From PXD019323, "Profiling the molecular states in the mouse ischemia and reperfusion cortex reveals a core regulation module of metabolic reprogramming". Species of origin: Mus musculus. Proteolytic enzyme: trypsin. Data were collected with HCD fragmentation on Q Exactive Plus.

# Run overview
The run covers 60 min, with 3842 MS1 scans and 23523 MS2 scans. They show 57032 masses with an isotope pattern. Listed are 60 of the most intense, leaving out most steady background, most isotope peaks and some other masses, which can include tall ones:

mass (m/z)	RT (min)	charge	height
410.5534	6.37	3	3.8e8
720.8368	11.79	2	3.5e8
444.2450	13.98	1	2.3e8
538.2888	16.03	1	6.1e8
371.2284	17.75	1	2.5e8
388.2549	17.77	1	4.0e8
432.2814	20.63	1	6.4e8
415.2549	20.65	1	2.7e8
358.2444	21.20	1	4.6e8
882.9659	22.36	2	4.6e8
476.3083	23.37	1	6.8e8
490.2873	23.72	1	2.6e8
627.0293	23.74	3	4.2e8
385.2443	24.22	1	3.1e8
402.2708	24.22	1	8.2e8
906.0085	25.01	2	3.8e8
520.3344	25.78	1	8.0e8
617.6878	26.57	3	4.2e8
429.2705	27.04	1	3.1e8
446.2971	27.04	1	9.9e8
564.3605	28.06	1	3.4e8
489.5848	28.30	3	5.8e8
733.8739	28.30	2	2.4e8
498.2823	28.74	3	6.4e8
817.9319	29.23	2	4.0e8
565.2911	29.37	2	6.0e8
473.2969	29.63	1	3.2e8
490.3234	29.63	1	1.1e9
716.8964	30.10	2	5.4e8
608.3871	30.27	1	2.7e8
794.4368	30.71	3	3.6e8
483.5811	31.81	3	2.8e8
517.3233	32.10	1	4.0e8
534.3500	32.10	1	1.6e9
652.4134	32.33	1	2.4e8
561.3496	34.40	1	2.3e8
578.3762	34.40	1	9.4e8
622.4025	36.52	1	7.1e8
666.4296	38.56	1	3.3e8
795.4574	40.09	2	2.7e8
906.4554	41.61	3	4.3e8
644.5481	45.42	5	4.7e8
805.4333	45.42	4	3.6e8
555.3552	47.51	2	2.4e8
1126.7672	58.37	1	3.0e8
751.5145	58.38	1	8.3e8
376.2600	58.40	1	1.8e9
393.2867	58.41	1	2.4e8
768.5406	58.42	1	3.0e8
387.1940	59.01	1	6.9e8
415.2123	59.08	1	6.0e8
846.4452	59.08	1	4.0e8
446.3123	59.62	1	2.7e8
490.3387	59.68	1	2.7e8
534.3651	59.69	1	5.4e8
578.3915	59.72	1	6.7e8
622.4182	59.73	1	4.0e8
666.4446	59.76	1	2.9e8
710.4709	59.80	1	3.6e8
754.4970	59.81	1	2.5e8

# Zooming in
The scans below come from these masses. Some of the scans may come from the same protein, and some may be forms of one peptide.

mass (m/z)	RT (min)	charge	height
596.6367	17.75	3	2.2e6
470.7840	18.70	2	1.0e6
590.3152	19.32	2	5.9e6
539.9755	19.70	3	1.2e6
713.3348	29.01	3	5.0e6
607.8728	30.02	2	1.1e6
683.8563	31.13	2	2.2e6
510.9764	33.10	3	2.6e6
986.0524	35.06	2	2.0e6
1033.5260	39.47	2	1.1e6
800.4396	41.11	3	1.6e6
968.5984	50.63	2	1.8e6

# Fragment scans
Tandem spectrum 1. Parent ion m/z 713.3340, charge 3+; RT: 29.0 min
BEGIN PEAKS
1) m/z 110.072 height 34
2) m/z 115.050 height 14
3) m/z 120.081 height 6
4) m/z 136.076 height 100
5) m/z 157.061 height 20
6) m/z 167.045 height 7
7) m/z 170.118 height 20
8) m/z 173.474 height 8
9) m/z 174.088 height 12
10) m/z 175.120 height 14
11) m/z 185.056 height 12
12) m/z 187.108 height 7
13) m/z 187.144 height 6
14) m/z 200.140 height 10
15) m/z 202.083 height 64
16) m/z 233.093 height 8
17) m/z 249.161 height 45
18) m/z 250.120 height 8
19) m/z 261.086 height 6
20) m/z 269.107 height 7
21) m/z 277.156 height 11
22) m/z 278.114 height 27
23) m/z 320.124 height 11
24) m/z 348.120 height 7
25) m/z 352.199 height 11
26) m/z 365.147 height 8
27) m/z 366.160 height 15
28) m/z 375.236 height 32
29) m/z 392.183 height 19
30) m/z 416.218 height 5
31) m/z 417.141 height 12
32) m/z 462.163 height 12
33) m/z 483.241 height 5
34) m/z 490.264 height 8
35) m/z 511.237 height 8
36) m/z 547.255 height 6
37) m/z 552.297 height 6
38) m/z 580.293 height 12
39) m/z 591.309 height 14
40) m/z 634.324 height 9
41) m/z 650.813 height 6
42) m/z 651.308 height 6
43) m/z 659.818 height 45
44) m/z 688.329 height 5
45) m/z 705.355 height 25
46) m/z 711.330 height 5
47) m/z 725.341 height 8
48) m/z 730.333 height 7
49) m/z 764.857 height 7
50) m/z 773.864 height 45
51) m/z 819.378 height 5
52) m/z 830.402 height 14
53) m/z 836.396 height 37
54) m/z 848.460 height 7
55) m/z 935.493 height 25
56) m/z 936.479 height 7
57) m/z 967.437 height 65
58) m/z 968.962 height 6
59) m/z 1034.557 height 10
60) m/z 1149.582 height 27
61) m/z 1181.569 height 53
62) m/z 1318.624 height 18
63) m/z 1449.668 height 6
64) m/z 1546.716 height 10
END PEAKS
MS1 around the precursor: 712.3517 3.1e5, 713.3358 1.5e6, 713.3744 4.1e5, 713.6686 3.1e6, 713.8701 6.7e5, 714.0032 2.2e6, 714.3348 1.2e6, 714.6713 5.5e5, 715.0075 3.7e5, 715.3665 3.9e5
Sequence: SNYNLPMHK(+86.04)MMNTDLSR
Match confidence: fairly confident, 90%
From: Large ribosomal subunit protein uL4 (Rpl4, Q9D8E6)
Annotation: 110.072 = immonium H, 136.076 = immonium Y, 174.088 = a2, 175.120 = y1, 185.056 = b2-17, 202.083 = b2, 250.120 = internal NY-28, 269.107 = internal MH, 278.114 = internal NY, 348.120 = b3-17, 352.199 = internal HK(+86.04), 365.147 = b3, 366.160 = internal PMH, 375.236 = y3, 462.163 = b4-17, 483.241 = internal MHK(+86.04), 490.264 = y4, 580.293 = internal PMHK(+86.04), 591.309 = y5, 650.813 = y10-18^2, 651.308 = y10-17^2, 659.818 = y10^2, 688.329 = y6-17, 705.355 = y6, 711.330 = internal PMHK(+86.04)M, 725.341 = y11^2, 764.857 = y12-18^2, 773.864 = y12^2, 830.402 = y13^2, 836.396 = y7, 967.437 = y8, 968.962 = y15^2, 1181.569 = y9, 1318.624 = y10, 1449.668 = y11, 1546.716 = y12

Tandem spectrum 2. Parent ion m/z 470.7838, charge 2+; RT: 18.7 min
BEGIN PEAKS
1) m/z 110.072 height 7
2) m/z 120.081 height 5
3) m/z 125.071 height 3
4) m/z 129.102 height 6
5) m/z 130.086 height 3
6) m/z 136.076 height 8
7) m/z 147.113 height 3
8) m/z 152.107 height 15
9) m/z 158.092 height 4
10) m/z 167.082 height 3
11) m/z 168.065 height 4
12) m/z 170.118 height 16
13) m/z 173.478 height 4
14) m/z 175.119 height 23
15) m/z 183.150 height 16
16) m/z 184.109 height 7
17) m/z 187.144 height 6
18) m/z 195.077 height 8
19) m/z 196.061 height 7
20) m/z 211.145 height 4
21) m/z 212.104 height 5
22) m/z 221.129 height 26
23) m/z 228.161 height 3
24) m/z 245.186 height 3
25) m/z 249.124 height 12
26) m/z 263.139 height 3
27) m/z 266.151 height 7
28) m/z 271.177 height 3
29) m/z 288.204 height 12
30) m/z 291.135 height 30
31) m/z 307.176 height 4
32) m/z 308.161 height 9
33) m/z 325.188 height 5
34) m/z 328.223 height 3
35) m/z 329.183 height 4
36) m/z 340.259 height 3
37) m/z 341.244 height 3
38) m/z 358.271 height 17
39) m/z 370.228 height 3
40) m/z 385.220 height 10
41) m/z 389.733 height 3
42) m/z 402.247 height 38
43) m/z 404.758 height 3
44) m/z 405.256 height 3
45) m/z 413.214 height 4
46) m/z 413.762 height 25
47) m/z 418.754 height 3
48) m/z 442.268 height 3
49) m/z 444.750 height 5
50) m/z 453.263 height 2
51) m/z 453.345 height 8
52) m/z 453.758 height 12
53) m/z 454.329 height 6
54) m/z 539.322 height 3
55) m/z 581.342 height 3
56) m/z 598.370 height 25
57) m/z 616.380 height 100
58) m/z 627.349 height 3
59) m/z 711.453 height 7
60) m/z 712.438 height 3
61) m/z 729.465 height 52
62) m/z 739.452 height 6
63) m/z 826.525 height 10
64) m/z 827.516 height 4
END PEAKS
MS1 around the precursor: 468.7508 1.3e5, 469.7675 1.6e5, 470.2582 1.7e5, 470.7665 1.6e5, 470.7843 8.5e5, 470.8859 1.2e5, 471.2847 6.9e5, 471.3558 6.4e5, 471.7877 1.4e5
Sequence: NPLK(+86.04)NLR
Match confidence: fairly confident, 90%
From: Large ribosomal subunit protein uL4 (Rpl4, Q9D8E6) (or a close relative)
Annotation: 158.092 = y1-17, 175.119 = y1, 183.150 = internal PL-28, 184.109 = a2, 195.077 = b2-17, 211.145 = internal PL, 212.104 = b2, 271.177 = y2-17, 288.204 = y2, 307.176 = b3-18, 308.161 = b3-17, 325.188 = b3, 328.223 = internal LK(+86.04), 329.183 = internal K(+86.04)N, 385.220 = y3-17, 402.247 = y3, 413.762 = y6^2, 442.268 = internal LK(+86.04)N, 539.322 = b4, 598.370 = y4-18, 616.380 = y4, 712.438 = y5-17, 729.465 = y5, 826.525 = y6

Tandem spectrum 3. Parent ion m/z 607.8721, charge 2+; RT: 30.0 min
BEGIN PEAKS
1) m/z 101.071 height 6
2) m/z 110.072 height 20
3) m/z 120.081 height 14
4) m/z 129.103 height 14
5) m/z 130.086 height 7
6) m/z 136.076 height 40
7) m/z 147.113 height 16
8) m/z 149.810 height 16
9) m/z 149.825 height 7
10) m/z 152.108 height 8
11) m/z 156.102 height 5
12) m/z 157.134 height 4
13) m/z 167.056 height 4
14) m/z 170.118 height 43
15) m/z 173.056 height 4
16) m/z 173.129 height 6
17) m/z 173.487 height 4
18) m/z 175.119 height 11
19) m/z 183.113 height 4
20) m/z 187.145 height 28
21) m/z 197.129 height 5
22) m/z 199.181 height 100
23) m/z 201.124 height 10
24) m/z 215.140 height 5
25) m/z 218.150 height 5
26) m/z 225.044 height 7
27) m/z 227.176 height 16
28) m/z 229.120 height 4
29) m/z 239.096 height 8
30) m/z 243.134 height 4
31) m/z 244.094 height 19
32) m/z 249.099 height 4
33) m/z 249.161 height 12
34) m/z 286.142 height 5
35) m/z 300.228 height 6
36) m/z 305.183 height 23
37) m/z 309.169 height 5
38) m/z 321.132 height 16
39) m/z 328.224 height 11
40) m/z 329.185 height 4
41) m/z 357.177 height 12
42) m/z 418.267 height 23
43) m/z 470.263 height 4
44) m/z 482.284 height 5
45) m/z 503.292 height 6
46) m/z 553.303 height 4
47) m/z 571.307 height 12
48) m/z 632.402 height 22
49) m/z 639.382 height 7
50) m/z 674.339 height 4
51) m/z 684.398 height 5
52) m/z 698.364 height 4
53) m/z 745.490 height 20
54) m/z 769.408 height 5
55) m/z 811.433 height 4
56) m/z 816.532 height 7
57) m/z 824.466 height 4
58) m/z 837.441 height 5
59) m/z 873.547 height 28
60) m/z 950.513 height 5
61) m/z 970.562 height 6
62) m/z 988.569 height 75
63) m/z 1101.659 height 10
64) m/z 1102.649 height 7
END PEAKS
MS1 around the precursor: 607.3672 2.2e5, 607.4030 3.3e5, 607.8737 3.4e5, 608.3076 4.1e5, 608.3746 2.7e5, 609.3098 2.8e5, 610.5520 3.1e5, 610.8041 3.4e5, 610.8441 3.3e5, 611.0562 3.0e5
Sequence: LLDGALK(+86.04)LSAK
Match confidence: fairly confident, 90%
From: CLIP-associating protein 2 (Clasp2, Q8BRT1)
Annotation: 129.103 = y1-18, 130.086 = y1-17, 147.113 = y1, 173.056 = internal DG, 199.181 = a2, 201.124 = y2-17, 218.150 = y2, 227.176 = b2, 229.120 = internal LD, 244.094 = internal DGA, 286.142 = internal LDG, 300.228 = internal LK(+86.04)-28, 305.183 = y3, 328.224 = internal LK(+86.04), 357.177 = internal LDGA, 418.267 = y4, 470.263 = b5, 632.402 = y5, 745.490 = y6, 816.532 = y7, 873.547 = y8, 970.562 = y9-18, 988.569 = y9, 1101.659 = y10

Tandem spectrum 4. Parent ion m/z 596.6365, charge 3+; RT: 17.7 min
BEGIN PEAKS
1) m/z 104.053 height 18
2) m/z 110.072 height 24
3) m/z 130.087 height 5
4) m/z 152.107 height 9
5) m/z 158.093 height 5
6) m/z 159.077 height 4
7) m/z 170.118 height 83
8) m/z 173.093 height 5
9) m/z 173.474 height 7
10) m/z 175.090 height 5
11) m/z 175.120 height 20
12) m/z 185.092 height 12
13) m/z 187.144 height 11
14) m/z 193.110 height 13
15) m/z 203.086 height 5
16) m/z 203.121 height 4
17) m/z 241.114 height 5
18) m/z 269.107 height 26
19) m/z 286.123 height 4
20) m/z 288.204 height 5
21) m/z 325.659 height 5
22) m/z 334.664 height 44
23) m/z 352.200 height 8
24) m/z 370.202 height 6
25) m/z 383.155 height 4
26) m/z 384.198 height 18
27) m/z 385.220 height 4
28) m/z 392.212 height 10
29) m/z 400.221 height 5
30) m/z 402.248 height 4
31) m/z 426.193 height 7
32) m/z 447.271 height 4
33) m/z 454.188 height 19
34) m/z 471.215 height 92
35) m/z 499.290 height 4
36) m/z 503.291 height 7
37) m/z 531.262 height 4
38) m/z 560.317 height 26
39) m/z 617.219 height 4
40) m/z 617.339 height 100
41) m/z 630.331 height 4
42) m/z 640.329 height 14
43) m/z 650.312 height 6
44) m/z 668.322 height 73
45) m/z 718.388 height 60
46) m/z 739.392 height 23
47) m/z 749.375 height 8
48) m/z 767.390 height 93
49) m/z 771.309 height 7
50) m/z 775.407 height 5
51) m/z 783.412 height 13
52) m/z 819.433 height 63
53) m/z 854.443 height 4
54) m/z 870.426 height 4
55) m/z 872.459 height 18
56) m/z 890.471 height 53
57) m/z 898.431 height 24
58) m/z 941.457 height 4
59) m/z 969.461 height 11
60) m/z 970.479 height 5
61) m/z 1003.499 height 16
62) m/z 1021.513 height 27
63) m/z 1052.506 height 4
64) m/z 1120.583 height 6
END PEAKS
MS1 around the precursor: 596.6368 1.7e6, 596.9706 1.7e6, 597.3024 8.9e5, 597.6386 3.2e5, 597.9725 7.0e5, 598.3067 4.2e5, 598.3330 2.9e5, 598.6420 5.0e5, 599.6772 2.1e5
Sequence: HMGGAK(+86.04)VMATTGGTNLR
Match confidence: fairly confident, 90%
From: Probable ATP-dependent RNA helicase DDX6 (Ddx6, P54823)
Annotation: 104.053 = immonium M, 110.072 = immonium H, 158.093 = y1-17, 159.077 = internal TG, 173.093 = internal AT, 175.090 = internal MA-28, 175.120 = y1, 203.086 = internal MA, 241.114 = a2, 269.107 = b2, 288.204 = y2, 325.659 = b6-18^2, 334.664 = b6^2, 383.155 = b4, 384.198 = b7^2, 385.220 = y3-17, 400.221 = internal GGAK(+86.04), 402.248 = y3, 426.193 = a5, 454.188 = b5, 503.291 = y4, 560.317 = y5, 617.339 = y6, 640.329 = a6, 650.312 = b6-18, 668.322 = b6, 718.388 = y7, 739.392 = a7, 749.375 = b7-18, 767.390 = b7, 819.433 = y8, 872.459 = y9-18, 890.471 = y9, 898.431 = b8, 969.461 = b9, 1003.499 = y10-18, 1021.513 = y10, 1052.506 = b10-18, 1120.583 = y11

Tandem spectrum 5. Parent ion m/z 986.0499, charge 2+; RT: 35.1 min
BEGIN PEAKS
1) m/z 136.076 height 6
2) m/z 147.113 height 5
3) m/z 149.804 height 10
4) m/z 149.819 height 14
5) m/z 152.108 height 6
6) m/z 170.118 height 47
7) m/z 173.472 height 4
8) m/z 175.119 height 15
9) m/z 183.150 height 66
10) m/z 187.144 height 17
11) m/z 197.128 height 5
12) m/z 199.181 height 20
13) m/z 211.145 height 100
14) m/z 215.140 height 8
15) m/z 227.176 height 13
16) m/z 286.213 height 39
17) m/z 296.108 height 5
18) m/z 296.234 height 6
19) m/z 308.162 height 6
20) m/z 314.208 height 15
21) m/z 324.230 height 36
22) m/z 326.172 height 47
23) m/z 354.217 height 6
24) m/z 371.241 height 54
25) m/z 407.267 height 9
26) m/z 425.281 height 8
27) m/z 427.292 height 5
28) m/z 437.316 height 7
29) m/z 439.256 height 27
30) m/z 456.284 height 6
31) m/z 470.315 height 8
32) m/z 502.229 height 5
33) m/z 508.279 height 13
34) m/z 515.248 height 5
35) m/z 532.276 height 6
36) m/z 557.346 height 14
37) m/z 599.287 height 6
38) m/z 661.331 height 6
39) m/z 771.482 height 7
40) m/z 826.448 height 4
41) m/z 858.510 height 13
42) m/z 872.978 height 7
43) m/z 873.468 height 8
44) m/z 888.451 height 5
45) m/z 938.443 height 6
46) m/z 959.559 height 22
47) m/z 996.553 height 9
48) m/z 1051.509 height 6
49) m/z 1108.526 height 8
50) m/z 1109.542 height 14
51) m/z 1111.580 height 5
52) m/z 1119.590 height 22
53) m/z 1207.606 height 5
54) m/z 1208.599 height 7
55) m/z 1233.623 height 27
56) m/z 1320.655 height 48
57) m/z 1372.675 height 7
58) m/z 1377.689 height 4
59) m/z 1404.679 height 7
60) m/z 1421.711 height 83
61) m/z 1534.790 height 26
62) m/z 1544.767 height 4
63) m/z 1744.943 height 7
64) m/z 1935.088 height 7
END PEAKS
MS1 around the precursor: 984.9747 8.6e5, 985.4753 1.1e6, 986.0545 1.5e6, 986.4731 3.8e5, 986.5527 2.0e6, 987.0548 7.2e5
Sequence: LIPLITSNC(+57.02)TSK(+86.04)SVPVR
Match confidence: fairly confident, 90%
From: CLIP-associating protein 2 (Clasp2, Q8BRT1)
Annotation: 175.119 = y1, 183.150 = internal IP-28, 187.144 = internal IT-28, 197.128 = internal VP, 199.181 = a2, 211.145 = internal IP, 215.140 = internal IT, 227.176 = b2, 296.234 = a3, 324.230 = b3, 354.217 = y3-17, 371.241 = y3, 425.281 = internal PLIT, 437.316 = b4, 470.315 = y4, 557.346 = y5, 771.482 = y6, 858.510 = y7, 872.978 = y15^2, 959.559 = y8, 1119.590 = y9, 1233.623 = y10, 1320.655 = y11, 1404.679 = y12-17, 1421.711 = y12, 1534.790 = y13, 1744.943 = y15

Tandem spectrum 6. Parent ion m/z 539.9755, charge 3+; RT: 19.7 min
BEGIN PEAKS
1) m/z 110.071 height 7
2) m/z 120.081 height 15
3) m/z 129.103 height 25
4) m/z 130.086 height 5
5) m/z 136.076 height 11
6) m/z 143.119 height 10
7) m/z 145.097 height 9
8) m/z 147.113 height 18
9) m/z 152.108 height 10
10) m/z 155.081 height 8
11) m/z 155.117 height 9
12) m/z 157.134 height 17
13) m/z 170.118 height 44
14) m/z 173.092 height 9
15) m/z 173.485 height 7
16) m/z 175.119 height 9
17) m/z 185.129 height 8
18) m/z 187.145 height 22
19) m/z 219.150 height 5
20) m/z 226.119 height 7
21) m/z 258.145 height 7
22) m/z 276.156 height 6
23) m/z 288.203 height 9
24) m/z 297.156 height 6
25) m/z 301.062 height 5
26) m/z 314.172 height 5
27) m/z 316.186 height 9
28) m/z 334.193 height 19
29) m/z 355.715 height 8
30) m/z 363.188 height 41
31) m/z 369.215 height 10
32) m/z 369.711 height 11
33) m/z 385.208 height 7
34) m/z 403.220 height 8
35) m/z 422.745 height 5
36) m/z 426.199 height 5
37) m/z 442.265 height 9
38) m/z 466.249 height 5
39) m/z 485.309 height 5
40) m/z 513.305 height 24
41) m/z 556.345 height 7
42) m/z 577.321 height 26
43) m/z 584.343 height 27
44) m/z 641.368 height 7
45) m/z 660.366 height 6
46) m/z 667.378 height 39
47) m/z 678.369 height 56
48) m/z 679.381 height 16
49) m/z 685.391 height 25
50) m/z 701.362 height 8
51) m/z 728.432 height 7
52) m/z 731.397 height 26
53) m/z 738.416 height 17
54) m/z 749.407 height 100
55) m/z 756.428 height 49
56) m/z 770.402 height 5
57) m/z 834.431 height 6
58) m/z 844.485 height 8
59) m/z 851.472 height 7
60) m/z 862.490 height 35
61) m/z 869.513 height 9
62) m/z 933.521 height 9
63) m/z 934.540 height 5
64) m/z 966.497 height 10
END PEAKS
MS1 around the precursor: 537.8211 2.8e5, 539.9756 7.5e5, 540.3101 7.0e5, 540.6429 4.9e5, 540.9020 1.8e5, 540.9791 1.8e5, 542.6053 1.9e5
Sequence: KLEAAATALATK(+86.04)SEK
Match confidence: fairly confident, 90%
From: Large ribosomal subunit protein uL4 (Rpl4, Q9D8E6)
Annotation: 129.103 = y1-18, 130.086 = y1-17, 147.113 = y1, 157.134 = internal AL-28, 173.092 = y3-18^2, 185.129 = internal AL, 258.145 = y2-18, 276.156 = y2, 314.172 = internal LEA, 316.186 = internal TK(+86.04), 334.193 = b7-18^2, 363.188 = y3, 369.711 = b8-18^2, 385.208 = internal LEAA, 403.220 = internal TK(+86.04)S, 422.745 = y7-18^2, 442.265 = b4, 485.309 = a5, 513.305 = b5, 556.345 = a6, 577.321 = y4, 584.343 = b6, 667.378 = b7-18, 678.369 = y5, 685.391 = b7, 728.432 = a8, 731.397 = y6-18, 738.416 = b8-18, 749.407 = y6, 756.428 = b8, 844.485 = y7-18, 862.490 = y7, 869.513 = b9, 933.521 = y8

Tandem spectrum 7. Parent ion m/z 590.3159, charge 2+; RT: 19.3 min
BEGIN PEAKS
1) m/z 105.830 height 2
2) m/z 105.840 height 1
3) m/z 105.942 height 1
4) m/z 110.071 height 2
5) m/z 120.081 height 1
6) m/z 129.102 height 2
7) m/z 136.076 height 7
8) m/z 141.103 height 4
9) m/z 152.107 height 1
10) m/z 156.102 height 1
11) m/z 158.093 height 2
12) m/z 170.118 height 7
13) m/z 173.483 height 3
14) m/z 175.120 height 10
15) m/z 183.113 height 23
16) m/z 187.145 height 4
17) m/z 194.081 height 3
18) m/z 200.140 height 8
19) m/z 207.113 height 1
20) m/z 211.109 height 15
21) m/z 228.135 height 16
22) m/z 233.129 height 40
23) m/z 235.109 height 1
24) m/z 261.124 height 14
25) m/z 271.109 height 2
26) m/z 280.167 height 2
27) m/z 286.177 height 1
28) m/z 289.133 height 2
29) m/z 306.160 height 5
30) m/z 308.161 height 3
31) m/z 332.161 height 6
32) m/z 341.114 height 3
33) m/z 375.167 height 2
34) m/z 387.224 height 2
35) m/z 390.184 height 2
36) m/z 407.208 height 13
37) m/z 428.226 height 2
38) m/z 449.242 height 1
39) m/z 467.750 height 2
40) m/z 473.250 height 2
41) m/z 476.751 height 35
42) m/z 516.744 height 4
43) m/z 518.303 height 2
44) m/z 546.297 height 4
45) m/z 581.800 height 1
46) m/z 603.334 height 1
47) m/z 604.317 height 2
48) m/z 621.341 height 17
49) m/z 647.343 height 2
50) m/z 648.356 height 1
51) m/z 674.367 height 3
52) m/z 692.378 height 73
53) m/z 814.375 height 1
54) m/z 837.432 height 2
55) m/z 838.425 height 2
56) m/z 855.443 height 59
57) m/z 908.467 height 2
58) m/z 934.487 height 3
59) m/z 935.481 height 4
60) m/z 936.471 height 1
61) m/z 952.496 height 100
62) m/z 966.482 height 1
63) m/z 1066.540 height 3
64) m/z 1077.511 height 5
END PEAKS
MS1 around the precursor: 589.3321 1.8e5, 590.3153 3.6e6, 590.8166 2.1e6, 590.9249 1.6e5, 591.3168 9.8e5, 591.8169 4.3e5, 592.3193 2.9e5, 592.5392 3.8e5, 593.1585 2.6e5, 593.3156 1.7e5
Sequence: LNPYAK(+86.04)TMR
Match confidence: fairly confident, 90%
From: Large ribosomal subunit protein uL4 (Rpl4, Q9D8E6)
Annotation: 136.076 = immonium Y, 158.093 = y1-17, 175.120 = y1, 200.140 = a2, 207.113 = internal YA-28, 211.109 = b2-17, 228.135 = b2, 233.129 = internal PY-28, 235.109 = internal YA, 261.124 = internal PY, 286.177 = internal AK(+86.04), 289.133 = y2-17, 306.160 = y2, 308.161 = b3-17, 332.161 = internal PYA, 375.167 = internal NPY, 387.224 = internal AK(+86.04)T, 390.184 = y3-17, 407.208 = y3, 428.226 = y6^2, 449.242 = internal YAK(+86.04), 467.750 = y7-18^2, 476.751 = y7^2, 546.297 = internal PYAK(+86.04), 581.800 = precursor-17^2, 603.334 = y4-18, 604.317 = y4-17, 621.341 = y4, 647.343 = internal PYAK(+86.04)T, 674.367 = y5-18, 692.378 = y5, 837.432 = y6-18, 855.443 = y6, 934.487 = y7-18, 952.496 = y7, 1066.540 = y8

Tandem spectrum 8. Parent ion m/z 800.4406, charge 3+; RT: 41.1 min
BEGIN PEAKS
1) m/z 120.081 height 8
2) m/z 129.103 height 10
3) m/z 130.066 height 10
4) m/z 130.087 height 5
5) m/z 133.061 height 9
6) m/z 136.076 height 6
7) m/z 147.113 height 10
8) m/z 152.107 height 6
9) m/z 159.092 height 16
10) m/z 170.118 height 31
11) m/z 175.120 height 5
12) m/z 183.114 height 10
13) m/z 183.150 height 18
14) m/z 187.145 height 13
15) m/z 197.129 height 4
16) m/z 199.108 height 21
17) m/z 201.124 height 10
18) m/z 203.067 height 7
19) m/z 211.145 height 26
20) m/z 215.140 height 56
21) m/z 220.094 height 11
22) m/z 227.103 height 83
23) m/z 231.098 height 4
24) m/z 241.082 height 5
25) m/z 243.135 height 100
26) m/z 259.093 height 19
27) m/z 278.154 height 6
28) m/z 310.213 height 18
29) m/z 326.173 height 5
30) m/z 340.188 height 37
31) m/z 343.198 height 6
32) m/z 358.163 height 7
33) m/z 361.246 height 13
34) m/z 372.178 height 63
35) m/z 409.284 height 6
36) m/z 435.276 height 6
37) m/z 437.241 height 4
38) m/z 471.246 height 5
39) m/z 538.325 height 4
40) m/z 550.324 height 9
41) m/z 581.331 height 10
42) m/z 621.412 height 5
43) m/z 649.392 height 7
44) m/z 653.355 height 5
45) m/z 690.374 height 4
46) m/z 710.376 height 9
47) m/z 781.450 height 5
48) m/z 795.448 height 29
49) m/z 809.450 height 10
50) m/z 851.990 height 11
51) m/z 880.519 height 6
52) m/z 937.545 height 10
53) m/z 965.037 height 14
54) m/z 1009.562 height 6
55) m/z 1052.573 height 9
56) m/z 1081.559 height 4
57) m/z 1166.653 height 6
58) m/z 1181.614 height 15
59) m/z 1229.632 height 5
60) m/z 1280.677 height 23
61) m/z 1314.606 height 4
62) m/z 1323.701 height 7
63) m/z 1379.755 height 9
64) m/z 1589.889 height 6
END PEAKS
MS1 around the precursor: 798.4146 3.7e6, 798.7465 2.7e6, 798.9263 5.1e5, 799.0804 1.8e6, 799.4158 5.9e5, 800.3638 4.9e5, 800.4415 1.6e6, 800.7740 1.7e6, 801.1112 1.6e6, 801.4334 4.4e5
Sequence: IEEVPELPLVVEDKVEGYK(+86.04)K
Match confidence: fairly confident, 90%
From: Large ribosomal subunit protein uL4 (Rpl4, Q9D8E6)
Annotation: 129.103 = y1-18, 130.087 = y1-17, 136.076 = immonium Y, 147.113 = y1, 183.150 = internal LP-28, 197.129 = internal VP, 199.108 = internal PE-28, 211.145 = internal LP, 215.140 = a2, 227.103 = internal PE, 231.098 = internal EE-28, 241.082 = internal EE-18, 243.135 = b2, 259.093 = internal EE, 310.213 = internal PLV, 326.173 = internal EVP, 340.188 = internal PEL, 343.198 = internal DKV, 358.163 = internal EEV, 361.246 = y2, 372.178 = b3, 409.284 = internal PLVV, 437.241 = internal PELP, 471.246 = b4, 538.325 = internal PLVVE, 550.324 = internal PELPL, 581.331 = y4, 649.392 = internal PELPLV, 653.355 = internal PLVVED, 690.374 = y11^2, 710.376 = y5, 795.448 = y13^2, 809.450 = y6, 851.990 = y14^2, 937.545 = y7, 965.037 = y16^2, 1052.573 = y8, 1181.614 = y9, 1280.677 = y10, 1379.755 = y11, 1589.889 = y13

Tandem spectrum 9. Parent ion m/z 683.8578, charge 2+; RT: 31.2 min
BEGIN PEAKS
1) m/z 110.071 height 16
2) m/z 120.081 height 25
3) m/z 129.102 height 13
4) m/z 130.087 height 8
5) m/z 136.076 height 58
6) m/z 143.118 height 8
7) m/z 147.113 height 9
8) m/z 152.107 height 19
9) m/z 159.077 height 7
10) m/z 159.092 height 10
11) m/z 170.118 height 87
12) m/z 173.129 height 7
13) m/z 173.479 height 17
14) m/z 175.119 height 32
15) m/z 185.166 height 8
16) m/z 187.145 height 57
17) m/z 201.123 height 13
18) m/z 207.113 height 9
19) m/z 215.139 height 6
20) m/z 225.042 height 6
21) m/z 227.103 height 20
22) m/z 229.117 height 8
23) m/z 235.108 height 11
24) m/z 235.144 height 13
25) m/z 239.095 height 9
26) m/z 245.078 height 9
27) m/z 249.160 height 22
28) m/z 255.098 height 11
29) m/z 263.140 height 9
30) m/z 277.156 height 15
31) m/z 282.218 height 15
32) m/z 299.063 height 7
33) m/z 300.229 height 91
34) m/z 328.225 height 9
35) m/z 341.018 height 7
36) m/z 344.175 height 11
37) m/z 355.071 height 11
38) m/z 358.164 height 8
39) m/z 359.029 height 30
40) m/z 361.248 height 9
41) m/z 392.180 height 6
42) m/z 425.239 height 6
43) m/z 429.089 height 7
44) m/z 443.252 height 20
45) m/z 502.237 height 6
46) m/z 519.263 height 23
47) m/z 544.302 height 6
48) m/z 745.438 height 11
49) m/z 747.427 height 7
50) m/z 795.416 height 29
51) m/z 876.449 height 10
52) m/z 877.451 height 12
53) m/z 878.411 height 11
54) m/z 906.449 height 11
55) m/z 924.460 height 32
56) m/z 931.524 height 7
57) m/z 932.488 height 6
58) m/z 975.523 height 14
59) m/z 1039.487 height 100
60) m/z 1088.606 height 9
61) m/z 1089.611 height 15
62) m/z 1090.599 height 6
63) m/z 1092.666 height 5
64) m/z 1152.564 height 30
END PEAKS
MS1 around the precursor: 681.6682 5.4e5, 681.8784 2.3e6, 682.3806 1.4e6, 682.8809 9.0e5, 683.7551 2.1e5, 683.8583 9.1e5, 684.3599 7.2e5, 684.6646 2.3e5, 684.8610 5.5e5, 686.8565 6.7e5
Sequence: K(+86.04)LDELYGTWR
Match confidence: fairly confident, 90%
From: Large ribosomal subunit protein uL4 (Rpl4, Q9D8E6)
Annotation: 136.076 = immonium Y, 159.077 = internal GT, 159.092 = immonium W, 175.119 = y1, 187.145 = a1, 201.123 = internal LD-28, 229.117 = internal LD, 245.078 = internal DE, 249.160 = internal LY-28, 277.156 = internal LY, 300.229 = a2, 328.225 = b2, 344.175 = y2-17, 358.164 = internal LDE, 425.239 = b3-18, 443.252 = b3, 502.237 = y4-17, 519.263 = y4, 795.416 = y6, 906.449 = y7-18, 924.460 = y7, 1039.487 = y8, 1152.564 = y9

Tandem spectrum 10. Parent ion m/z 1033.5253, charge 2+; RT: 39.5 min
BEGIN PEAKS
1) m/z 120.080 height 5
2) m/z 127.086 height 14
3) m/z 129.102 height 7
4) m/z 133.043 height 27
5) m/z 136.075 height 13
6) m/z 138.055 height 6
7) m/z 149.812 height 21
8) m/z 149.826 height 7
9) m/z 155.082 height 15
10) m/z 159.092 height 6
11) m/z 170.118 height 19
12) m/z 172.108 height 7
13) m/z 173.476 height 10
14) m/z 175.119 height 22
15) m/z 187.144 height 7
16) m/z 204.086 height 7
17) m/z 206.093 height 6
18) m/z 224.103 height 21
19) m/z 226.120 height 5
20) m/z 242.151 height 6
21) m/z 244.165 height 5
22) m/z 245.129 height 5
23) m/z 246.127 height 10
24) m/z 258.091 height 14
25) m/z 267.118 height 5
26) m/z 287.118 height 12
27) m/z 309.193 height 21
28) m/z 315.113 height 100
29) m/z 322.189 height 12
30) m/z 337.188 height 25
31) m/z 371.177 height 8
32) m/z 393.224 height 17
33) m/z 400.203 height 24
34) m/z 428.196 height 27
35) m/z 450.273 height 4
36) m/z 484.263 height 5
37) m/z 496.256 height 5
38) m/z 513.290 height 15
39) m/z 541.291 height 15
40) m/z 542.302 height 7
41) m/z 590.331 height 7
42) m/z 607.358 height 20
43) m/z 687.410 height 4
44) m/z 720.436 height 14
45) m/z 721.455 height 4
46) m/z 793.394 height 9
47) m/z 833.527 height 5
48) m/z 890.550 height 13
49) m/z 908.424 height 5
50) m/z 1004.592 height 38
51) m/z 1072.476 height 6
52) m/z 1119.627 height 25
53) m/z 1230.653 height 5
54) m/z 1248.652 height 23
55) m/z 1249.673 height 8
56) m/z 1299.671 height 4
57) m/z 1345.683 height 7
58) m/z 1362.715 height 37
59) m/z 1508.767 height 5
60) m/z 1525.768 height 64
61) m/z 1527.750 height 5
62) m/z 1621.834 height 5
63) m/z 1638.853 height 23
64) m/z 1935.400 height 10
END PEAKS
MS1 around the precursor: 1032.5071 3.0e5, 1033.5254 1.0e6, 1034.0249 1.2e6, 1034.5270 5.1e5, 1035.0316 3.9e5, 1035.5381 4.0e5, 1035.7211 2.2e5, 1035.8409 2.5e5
Sequence: GPC(+57.02)IIYNEDNGIIK(+86.04)AFR
Match confidence: fairly confident, 90%
From: Large ribosomal subunit protein uL4 (Rpl4, Q9D8E6)
Annotation: 120.080 = immonium F, 127.086 = a2, 133.043 = immonium C(cam), 136.075 = immonium Y, 155.082 = b2, 175.119 = y1, 258.091 = internal PC(+57.02), 287.118 = a3, 315.113 = b3, 322.189 = y2, 371.177 = internal PC(+57.02)I, 393.224 = y3, 400.203 = a4, 428.196 = b4, 484.263 = internal PC(+57.02)II, 590.331 = y4-17, 607.358 = y4, 720.436 = y5, 833.527 = y6, 890.550 = y7, 1004.592 = y8, 1119.627 = y9, 1230.653 = y10-18, 1248.652 = y10, 1345.683 = y11-17, 1362.715 = y11, 1525.768 = y12, 1621.834 = y13-17, 1638.853 = y13

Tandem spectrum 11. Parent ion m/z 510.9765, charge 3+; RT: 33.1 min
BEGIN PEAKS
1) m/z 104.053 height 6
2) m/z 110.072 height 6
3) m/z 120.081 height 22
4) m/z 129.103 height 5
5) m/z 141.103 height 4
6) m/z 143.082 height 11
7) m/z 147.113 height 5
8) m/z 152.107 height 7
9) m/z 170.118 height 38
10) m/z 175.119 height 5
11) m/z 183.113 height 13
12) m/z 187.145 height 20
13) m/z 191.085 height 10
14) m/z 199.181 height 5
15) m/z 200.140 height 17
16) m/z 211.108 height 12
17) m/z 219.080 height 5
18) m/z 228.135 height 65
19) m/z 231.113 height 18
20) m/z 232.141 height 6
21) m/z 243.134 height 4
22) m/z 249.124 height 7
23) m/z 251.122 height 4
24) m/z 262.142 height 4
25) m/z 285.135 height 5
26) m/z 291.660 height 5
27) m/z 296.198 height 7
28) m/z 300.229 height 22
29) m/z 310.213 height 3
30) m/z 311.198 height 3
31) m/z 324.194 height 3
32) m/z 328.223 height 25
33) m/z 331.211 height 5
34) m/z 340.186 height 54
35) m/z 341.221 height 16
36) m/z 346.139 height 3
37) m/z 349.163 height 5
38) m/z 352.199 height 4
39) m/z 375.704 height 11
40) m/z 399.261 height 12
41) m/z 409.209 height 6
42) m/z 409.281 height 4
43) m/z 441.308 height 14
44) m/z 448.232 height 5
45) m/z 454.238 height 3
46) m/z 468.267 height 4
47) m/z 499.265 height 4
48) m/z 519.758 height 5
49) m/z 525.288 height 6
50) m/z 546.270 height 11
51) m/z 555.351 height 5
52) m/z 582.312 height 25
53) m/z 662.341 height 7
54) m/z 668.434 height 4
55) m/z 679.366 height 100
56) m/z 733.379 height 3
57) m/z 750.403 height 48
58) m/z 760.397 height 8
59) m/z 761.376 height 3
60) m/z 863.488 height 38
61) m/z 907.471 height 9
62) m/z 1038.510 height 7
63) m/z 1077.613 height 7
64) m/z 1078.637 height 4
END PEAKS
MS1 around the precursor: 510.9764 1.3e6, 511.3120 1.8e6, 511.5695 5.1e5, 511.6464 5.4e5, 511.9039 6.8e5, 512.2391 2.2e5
Sequence: LNILK(+86.04)LAPGGHVGR
Match confidence: fairly confident, 90%
From: Large ribosomal subunit protein uL4 (Rpl4, Q9D8E6)
Annotation: 110.072 = immonium H, 175.119 = y1, 200.140 = a2, 211.108 = b2-17, 228.135 = b2, 232.141 = y2, 291.660 = y6^2, 300.229 = internal LK(+86.04)-28, 324.194 = b3-17, 328.223 = internal LK(+86.04), 331.211 = y3, 340.186 = y7^2, 341.221 = b3, 349.163 = internal PGGH, 375.704 = y8^2, 399.261 = internal K(+86.04)LA, 441.308 = internal ILK(+86.04), 448.232 = internal PGGHV, 468.267 = y4, 525.288 = y5, 555.351 = internal NILK(+86.04), 582.312 = y6, 662.341 = y7-17, 668.434 = b5, 679.366 = y7, 733.379 = y8-17, 750.403 = y8, 863.488 = y9, 1077.613 = y10

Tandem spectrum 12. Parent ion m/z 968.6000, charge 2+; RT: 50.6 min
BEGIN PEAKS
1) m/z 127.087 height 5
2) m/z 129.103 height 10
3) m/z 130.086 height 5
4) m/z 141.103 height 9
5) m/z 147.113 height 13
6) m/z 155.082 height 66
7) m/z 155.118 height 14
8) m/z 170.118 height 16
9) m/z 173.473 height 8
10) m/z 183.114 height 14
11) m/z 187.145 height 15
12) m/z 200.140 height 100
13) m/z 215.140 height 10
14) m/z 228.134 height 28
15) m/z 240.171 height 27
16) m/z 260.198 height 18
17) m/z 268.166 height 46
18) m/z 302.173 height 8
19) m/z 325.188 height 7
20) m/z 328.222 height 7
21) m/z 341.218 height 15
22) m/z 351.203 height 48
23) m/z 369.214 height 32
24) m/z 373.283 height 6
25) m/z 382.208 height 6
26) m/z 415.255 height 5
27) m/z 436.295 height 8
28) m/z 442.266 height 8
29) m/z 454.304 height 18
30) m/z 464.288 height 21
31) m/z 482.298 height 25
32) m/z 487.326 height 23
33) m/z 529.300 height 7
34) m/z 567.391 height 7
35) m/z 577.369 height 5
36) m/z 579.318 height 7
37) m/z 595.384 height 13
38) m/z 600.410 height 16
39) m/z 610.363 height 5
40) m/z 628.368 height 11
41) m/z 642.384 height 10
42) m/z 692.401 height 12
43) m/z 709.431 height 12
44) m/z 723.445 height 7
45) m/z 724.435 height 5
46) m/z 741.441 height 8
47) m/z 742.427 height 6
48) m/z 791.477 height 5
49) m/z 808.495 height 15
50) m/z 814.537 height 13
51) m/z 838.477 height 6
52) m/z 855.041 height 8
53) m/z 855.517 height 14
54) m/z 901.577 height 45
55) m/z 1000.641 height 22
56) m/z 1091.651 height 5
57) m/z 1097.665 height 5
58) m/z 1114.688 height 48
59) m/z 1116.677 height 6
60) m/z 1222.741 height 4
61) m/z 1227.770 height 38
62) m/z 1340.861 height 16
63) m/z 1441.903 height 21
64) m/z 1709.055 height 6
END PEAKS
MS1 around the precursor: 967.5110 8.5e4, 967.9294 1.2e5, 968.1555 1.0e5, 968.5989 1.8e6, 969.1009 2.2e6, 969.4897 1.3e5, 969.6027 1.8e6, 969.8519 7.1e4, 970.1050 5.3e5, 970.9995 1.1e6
Sequence: NIPGITLLNVSK(+86.04)LNILK
Match confidence: fairly confident, 90%
From: Large ribosomal subunit protein uL4 (Rpl4, Q9D8E6)
Annotation: 127.087 = internal PG-28, 129.103 = y1-18, 130.086 = y1-17, 147.113 = y1, 155.082 = internal PG, 187.145 = internal IT-28, 200.140 = a2, 215.140 = internal IT, 228.134 = b2, 260.198 = y2, 268.166 = internal IPG, 302.173 = internal SK(+86.04), 325.188 = b3, 328.222 = internal K(+86.04)L, 341.218 = internal LLN, 369.214 = internal PGIT, 373.283 = y3, 382.208 = b4, 415.255 = internal SK(+86.04)L, 442.266 = internal K(+86.04)LN, 454.304 = internal LNIL, 482.298 = internal PGITL, 487.326 = y4, 529.300 = internal SK(+86.04)LN, 579.318 = b6-17, 595.384 = internal PGITLL, 600.410 = y5, 692.401 = b7-17, 709.431 = b7, 814.537 = y6, 855.041 = y15^2, 901.577 = y7, 1000.641 = y8, 1097.665 = y9-17, 1114.688 = y9, 1227.770 = y10, 1340.861 = y11, 1441.903 = y12, 1709.055 = y15

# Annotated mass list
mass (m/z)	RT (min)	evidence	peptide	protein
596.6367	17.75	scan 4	HMGGAK(+86.04)VMATTGGTNLR	Ddx6
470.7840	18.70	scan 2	NPLK(+86.04)NLR	Rpl4 (or a close relative)
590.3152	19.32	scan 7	LNPYAK(+86.04)TMR	Rpl4
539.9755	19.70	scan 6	KLEAAATALATK(+86.04)SEK	Rpl4
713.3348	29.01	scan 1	SNYNLPMHK(+86.04)MMNTDLSR	Rpl4
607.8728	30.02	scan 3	LLDGALK(+86.04)LSAK	Clasp2
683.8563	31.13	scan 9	K(+86.04)LDELYGTWR	Rpl4
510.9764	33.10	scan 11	LNILK(+86.04)LAPGGHVGR	Rpl4
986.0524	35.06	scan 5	LIPLITSNC(+57.02)TSK(+86.04)SVPVR	Clasp2
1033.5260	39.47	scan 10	GPC(+57.02)IIYNEDNGIIK(+86.04)AFR	Rpl4
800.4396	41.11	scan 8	IEEVPELPLVVEDKVEGYK(+86.04)K	Rpl4
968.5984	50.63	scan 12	NIPGITLLNVSK(+86.04)LNILK	Rpl4

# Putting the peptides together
- Scans 1, 2, 6, 7, 8, 9, 10, 11 and 12: 9 peptides of Large ribosomal subunit protein uL4 (Rpl4, Q9D8E6). These scans cover residues 144-163, 206-248, 259-268, 275-291, 317-323, 328-336 and 353-367 of its 419 residues. 1 of the peptides could also come from a close relative.
- Scans 3 and 5: 2 peptides of CLIP-associating protein 2 (Clasp2, Q8BRT1). These scans cover residues 142-152 and 219-235 of its 1286 residues.